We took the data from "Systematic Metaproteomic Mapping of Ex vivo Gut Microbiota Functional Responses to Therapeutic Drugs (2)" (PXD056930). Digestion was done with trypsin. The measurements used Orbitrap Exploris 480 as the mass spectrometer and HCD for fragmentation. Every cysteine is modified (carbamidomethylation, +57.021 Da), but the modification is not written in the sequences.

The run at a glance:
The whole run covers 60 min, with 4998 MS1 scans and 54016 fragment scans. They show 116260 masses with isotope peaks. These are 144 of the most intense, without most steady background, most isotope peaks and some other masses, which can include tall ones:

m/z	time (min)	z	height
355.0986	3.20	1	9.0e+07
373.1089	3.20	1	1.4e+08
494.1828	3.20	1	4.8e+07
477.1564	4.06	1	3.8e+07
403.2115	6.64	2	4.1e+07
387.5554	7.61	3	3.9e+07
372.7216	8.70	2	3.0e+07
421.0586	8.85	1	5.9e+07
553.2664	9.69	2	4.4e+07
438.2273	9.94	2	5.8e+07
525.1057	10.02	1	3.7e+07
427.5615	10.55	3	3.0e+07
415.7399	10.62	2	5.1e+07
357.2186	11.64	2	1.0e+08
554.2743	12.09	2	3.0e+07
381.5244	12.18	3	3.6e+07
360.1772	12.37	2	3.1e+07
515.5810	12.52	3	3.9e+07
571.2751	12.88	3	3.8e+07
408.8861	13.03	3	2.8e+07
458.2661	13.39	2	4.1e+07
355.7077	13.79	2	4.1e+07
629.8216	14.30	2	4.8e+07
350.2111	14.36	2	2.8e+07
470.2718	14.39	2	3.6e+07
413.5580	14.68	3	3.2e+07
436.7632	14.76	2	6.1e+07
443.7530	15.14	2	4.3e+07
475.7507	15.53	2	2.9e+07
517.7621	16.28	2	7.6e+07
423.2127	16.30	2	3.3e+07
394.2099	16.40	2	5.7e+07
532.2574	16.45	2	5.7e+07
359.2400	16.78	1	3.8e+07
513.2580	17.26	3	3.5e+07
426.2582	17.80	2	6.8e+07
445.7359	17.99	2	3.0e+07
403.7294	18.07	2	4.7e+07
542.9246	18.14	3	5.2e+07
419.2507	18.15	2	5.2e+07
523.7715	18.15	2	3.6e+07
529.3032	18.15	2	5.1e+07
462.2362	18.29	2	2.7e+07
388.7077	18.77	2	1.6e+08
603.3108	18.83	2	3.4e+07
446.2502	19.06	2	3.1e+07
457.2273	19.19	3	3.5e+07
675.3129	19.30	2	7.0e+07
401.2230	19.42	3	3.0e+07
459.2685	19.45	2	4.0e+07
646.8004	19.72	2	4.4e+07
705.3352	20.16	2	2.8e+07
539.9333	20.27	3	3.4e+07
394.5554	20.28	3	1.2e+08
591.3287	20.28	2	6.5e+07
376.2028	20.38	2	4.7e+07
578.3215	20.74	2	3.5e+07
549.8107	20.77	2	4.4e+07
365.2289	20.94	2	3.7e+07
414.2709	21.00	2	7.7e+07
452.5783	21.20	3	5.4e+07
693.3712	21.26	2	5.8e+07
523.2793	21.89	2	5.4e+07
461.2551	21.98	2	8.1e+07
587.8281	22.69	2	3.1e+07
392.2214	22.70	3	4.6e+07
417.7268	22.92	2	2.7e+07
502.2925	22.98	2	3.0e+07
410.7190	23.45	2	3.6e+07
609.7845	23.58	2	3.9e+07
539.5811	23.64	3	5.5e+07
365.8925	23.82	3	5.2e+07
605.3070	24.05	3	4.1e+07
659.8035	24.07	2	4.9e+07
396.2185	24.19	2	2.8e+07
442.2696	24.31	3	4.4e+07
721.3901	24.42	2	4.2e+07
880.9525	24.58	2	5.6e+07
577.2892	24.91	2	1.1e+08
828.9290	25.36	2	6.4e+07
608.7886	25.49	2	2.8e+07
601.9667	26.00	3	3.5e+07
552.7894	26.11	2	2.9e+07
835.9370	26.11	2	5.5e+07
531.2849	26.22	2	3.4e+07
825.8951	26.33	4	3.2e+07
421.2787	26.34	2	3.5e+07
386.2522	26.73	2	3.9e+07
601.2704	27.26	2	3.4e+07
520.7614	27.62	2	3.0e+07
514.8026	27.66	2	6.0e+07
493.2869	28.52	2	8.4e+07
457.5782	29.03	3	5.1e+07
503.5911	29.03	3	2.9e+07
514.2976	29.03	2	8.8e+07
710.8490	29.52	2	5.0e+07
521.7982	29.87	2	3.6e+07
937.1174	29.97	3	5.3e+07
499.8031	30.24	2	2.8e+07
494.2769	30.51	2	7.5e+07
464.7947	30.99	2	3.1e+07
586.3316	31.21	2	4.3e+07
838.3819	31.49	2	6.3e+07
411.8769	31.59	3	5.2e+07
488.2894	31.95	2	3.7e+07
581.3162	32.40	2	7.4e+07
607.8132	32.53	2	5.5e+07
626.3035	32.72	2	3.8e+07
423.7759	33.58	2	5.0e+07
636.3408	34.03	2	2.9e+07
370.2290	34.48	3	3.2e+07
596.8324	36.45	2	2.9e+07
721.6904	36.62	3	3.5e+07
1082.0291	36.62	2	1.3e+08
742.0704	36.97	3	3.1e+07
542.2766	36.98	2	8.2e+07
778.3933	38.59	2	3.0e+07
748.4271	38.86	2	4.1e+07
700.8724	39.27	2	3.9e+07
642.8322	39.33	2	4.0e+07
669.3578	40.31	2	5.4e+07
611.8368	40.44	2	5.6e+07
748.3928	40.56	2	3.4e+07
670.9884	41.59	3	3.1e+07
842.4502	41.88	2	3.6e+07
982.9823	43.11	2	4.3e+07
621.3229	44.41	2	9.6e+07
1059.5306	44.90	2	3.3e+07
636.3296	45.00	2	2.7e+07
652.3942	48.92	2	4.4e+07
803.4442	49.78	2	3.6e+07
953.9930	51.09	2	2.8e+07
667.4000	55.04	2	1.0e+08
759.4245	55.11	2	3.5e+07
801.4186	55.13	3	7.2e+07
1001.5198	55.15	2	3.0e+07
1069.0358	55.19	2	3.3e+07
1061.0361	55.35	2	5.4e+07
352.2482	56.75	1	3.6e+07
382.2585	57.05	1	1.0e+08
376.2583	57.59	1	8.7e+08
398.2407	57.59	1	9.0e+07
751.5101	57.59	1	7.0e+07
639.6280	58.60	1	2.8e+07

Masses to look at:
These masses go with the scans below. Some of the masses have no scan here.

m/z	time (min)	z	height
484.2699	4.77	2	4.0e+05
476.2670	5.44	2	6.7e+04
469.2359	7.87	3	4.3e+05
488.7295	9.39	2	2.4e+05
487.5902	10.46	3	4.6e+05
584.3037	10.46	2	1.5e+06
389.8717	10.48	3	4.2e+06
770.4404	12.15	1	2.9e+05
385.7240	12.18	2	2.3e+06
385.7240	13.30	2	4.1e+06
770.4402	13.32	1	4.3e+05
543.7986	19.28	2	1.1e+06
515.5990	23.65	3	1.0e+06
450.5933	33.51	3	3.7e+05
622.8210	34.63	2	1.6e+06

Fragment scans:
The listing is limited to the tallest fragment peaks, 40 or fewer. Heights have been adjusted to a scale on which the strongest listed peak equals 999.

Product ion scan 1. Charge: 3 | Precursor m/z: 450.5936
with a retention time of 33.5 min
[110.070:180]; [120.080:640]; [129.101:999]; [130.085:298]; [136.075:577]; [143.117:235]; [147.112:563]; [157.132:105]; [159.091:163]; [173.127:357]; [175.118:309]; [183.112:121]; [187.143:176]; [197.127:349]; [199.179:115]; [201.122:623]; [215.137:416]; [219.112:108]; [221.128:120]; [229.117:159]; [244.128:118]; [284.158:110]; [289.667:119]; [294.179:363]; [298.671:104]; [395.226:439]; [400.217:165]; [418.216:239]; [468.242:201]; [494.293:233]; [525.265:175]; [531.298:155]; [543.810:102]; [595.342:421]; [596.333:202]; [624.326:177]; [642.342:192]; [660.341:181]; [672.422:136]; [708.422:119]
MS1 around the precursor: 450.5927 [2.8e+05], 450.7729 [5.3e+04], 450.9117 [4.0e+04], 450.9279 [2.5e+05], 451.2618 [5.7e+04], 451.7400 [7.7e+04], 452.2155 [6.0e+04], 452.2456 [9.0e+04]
Leading candidate: ILGSDGVLTSLFK (90%)
Interpreted peaks: 129.101 (y1-H2O), 120.080 (F immonium), 147.112 (y1), 595.342 (y5), 294.179 (y2), 130.085 (y1-NH3), 494.293 (y4), 468.242 (b5-H2O), 642.342 (b7), 624.326 (b7-H2O), 525.265 (b6-H2O), 708.422 (y6), 199.179 (a2)

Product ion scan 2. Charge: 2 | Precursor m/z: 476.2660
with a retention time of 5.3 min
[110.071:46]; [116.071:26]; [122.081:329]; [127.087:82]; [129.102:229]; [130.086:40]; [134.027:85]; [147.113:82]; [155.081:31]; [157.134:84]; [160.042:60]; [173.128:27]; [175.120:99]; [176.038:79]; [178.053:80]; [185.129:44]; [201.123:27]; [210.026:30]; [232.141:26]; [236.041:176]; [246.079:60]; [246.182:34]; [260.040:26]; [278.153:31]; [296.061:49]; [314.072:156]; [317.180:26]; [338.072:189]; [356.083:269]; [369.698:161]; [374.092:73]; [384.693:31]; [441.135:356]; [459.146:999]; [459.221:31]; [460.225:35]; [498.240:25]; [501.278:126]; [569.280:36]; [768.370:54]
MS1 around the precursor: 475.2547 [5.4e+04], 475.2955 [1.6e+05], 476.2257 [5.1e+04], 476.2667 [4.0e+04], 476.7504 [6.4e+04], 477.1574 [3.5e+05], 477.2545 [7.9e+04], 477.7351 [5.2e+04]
Leading candidate: no peptide assigned

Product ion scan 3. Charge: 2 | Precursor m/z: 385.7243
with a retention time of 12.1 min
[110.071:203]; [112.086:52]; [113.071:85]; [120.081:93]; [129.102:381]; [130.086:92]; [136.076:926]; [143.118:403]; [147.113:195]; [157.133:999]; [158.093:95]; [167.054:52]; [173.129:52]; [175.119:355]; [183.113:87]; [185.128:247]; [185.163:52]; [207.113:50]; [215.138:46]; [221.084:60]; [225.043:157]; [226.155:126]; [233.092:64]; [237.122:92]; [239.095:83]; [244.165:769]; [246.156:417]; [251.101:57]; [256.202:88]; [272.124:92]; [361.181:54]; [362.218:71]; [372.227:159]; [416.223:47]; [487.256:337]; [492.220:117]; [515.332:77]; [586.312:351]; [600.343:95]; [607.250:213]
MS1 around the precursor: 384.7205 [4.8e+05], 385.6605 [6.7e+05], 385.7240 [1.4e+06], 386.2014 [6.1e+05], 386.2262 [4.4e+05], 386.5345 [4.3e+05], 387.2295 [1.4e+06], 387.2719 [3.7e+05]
Leading candidate: AIVDGAPK (98%)
Interpreted peaks: 157.133 (a2), 244.165 (y2), 129.102 (y1-H2O), 586.312 (y6), 487.256 (y5), 185.128 (b2), 147.113 (y1), 372.227 (y4), 226.155 (y2-H2O), 272.124 (int. VDG), 130.086 (y1-NH3), 256.202 (a3)

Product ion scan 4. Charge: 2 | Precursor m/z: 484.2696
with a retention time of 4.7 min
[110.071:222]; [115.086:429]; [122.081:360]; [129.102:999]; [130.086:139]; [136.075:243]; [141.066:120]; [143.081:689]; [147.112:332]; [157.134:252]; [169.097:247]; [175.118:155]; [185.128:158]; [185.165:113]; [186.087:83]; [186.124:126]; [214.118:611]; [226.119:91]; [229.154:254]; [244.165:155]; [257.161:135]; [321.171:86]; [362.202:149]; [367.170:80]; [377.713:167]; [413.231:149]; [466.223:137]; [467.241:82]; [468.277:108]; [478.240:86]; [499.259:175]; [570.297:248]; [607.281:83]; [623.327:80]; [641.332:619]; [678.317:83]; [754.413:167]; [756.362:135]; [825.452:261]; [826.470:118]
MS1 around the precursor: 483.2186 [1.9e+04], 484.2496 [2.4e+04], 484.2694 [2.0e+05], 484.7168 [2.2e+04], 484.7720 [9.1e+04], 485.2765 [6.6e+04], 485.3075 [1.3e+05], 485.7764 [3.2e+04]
Leading candidate: AAALAAHSQK (99%)
Interpreted peaks: 129.102 (y1-H2O), 143.081 (b2), 641.332 (y6), 214.118 (b3), 115.086 (a2), 147.112 (y1), 825.452 (y8), 157.134 (int. AL-CO), 570.297 (y5), 110.071 (H immonium), 499.259 (y4), 377.713 (y7 2+), 754.413 (y7), 185.128 (int. AL), 362.202 (y3), 413.231 (y8 2+), 130.086 (y1-NH3), 257.161 (y2-H2O), 186.124 (a3), 321.171 (y6 2+), 623.327 (y6-H2O), 367.170 (int. AAHS)

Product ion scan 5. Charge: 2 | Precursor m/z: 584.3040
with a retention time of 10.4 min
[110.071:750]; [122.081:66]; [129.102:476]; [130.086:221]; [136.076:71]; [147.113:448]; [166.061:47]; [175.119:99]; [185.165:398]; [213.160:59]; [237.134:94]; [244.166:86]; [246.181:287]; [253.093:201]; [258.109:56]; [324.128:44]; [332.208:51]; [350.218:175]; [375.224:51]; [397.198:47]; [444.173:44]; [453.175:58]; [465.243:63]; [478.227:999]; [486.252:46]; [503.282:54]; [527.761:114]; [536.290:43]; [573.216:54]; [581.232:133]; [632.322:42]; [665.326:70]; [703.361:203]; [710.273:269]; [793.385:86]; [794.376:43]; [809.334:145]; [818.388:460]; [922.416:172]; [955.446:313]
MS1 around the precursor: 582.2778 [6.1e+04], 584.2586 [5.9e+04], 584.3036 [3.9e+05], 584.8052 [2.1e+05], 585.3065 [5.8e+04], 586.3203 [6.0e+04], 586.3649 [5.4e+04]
Leading candidate: LVHDAEQEVK (99%)
Interpreted peaks: 478.227 (y8 2+), 110.071 (H immonium), 129.102 (y1-H2O), 818.388 (y7), 147.113 (y1), 185.165 (a2), 955.446 (y8), 246.181 (y2), 130.086 (y1-NH3), 703.361 (y6), 253.093 (int. HD), 350.218 (b3), 922.416 (b8), 527.761 (y9 2+), 237.134 (int. VH), 793.385 (b7), 665.326 (b6), 465.243 (b4), 213.160 (b2), 453.175 (int. HDAE), 258.109 (int. EQ), 503.282 (y4), 375.224 (y3), 332.208 (b3-H2O), 397.198 (b7 2+), 486.252 (y4-NH3), 324.128 (int. HDA), 444.173 (int. DAEQ), 632.322 (y5)

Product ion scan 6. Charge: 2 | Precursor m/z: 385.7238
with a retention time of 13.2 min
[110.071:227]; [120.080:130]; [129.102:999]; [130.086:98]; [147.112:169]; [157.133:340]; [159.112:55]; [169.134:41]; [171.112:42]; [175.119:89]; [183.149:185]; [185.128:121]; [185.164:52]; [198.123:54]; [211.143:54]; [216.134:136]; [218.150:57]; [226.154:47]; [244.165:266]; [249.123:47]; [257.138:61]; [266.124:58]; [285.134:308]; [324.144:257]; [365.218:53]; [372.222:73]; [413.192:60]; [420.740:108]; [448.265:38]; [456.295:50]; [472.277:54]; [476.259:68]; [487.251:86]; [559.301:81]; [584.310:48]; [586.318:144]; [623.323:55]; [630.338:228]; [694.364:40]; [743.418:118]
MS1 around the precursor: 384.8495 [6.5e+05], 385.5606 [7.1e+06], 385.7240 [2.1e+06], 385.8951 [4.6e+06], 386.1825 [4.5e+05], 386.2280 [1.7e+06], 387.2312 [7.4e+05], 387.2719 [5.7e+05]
Same precursor as scan 3. Shared peaks include scan 3's b2, y1, y2, y4, y5 and y6.
Leading candidate: AIVDGAPK (99%)
Interpreted peaks: 129.102 (y1-H2O), 157.133 (a2), 244.165 (y2), 147.112 (y1), 586.318 (y6), 185.128 (b2), 130.086 (y1-NH3), 487.251 (y5), 372.222 (y4), 226.154 (y2-H2O)
Looks chimeric with: VSKPLAGHFAK, 3+, precursor 385.56. Ions: 218.150 (y2), 365.218 (y3), 559.301 (y5), 630.338 (y6), 743.418 (y7)

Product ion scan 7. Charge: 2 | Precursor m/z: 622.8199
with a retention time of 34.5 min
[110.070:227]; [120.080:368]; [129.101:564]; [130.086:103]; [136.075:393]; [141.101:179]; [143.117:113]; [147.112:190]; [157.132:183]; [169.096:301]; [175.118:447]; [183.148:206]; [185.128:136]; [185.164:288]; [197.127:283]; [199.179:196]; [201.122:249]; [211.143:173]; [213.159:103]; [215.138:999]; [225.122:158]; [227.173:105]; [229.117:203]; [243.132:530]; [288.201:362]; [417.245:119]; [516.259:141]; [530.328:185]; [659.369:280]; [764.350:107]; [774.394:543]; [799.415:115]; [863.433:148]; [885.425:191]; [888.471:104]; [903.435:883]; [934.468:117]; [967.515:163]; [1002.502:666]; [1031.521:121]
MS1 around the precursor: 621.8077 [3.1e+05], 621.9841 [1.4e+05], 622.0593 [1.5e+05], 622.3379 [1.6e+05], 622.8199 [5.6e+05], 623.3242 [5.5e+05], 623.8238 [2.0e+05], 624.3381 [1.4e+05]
Leading candidate: ELVEDELELR (99%)
Interpreted peaks: 215.138 (a2), 903.435 (y7), 1002.502 (y8), 774.394 (y6), 243.132 (b2), 175.118 (y1), 288.201 (y2), 185.164 (int. LV-CO), 659.369 (y5), 201.122 (int. VE-CO), 229.117 (int. VE), 885.425 (y7-H2O), 530.328 (y4), 225.122 (b2-H2O), 417.245 (y3), 213.159 (int. LV)

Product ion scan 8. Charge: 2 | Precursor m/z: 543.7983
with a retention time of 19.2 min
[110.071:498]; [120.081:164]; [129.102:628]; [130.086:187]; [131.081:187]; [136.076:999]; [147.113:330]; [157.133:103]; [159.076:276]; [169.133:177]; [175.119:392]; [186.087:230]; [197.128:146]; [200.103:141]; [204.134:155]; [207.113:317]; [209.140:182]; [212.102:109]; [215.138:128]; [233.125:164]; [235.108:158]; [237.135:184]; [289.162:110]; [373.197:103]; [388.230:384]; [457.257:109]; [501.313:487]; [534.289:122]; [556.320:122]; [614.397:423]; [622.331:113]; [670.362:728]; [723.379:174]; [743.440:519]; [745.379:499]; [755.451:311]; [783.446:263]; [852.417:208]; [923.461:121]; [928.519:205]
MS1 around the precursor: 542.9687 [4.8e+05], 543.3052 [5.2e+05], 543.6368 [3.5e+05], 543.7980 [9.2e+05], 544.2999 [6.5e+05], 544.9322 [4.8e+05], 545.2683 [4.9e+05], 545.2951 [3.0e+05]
Leading candidate: ASGQELIVNR (99%)
Interpreted peaks: 743.440 (y6), 501.313 (y4), 614.397 (y5), 175.119 (y1), 388.230 (y3), 159.076 (b2), 928.519 (y8), 131.081 (a2), 289.162 (y2)

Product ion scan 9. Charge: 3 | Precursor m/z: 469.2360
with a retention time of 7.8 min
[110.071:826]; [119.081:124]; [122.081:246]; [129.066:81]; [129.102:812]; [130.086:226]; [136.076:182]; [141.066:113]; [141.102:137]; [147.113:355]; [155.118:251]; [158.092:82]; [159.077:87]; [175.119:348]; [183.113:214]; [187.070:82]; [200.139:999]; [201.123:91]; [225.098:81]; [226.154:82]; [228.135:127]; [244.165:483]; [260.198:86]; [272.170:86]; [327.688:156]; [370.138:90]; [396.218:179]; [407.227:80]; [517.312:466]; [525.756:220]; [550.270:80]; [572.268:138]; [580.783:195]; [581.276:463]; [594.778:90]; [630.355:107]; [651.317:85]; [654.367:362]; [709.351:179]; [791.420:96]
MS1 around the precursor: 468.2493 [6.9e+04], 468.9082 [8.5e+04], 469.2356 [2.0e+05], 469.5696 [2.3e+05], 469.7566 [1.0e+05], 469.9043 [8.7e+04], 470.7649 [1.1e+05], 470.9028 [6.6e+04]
Leading candidate: NIQGSDHHGTIAR (99%)
Interpreted peaks: 200.139 (a2), 110.071 (H immonium), 517.312 (y5), 581.276 (y11-NH3 2+), 654.367 (y6), 175.119 (y1), 525.756 (y10 2+), 580.783 (b11 2+), 396.218 (y7 2+), 327.688 (y6 2+), 572.268 (b11-NH3 2+), 228.135 (b2), 141.066 (int. GT-H2O), 791.420 (y7), 159.077 (int. GT), 158.092 (y1-NH3)

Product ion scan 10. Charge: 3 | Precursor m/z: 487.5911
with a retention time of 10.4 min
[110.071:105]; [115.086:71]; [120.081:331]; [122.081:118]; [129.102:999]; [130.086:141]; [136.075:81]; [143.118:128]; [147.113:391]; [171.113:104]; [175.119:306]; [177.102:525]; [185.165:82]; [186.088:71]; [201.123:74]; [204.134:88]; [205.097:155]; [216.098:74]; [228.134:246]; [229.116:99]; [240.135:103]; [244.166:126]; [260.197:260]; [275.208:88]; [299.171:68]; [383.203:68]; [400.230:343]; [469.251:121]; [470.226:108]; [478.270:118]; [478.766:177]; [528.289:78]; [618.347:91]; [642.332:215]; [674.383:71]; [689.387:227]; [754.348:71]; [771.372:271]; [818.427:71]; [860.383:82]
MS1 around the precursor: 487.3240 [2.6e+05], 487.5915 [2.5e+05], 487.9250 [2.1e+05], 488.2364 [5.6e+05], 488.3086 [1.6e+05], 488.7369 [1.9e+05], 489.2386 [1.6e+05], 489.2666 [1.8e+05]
Leading candidate: EKVSQAEADDIKK (90%)
Interpreted peaks: 129.102 (y1-H2O), 147.113 (y1), 689.387 (y6), 130.086 (y1-NH3), 240.135 (b2-H2O), 618.347 (y5), 275.208 (y2), 818.427 (y7)

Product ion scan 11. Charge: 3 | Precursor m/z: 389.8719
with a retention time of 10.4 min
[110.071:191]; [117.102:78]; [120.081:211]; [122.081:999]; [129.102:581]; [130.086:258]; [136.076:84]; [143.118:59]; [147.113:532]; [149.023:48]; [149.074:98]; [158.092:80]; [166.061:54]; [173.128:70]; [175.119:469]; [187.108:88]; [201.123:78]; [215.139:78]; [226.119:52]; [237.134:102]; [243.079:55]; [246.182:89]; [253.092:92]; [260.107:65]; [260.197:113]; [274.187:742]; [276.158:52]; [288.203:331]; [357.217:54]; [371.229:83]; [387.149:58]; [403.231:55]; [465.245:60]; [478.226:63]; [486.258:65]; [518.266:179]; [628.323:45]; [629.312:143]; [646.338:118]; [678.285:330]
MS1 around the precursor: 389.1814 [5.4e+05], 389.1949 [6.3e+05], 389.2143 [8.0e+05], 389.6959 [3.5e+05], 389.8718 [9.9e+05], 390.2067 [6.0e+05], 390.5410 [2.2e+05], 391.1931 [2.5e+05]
Same neutral mass as scan 5, in a different charge state and at about the same time. Shared peaks include that scan's b4, y1, y2 and y8 2+.
Leading candidate: LVHDAEQEVK (90%)
Interpreted peaks: 129.102 (y1-H2O), 147.113 (y1), 130.086 (y1-NH3), 110.071 (H immonium), 518.266 (b5-H2O), 246.182 (y2), 486.258 (y4-NH3), 478.226 (y8 2+), 465.245 (b4), 387.149 (int. EQE), 357.217 (y3-H2O)

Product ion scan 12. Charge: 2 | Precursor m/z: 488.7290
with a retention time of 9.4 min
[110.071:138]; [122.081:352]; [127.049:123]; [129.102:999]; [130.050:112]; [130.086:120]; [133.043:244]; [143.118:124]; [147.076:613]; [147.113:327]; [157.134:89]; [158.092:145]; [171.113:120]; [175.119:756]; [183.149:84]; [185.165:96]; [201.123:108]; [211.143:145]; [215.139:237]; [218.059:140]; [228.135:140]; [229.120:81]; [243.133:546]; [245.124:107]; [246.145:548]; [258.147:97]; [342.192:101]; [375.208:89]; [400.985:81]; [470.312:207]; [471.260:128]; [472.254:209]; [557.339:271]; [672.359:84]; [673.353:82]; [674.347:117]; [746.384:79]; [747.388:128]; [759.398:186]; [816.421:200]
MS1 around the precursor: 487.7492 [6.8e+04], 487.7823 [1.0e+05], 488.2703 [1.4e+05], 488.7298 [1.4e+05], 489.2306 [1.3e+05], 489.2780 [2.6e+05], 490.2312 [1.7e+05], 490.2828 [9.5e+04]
Leading candidate: CGSDSPVVR (99%)
Interpreted peaks: 175.119 (y1), 557.339 (y5), 133.043 (a1), 470.312 (y4), 816.421 (y8), 759.398 (y7), 158.092 (y1-NH3), 218.059 (b2), 672.359 (y6)

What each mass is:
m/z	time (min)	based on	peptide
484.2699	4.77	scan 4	AAALAAHSQK
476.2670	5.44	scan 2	unknown
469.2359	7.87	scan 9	NIQGSDHHGTIAR
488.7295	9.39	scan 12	CGSDSPVVR
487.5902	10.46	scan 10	EKVSQAEADDIKK
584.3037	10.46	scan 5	LVHDAEQEVK
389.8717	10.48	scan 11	LVHDAEQEVK
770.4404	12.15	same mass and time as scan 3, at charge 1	AIVDGAPK
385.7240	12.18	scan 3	AIVDGAPK
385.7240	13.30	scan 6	AIVDGAPK
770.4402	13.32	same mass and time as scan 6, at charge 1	AIVDGAPK
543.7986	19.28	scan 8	ASGQELIVNR
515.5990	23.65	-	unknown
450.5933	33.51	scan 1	ILGSDGVLTSLFK
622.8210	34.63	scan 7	ELVEDELELR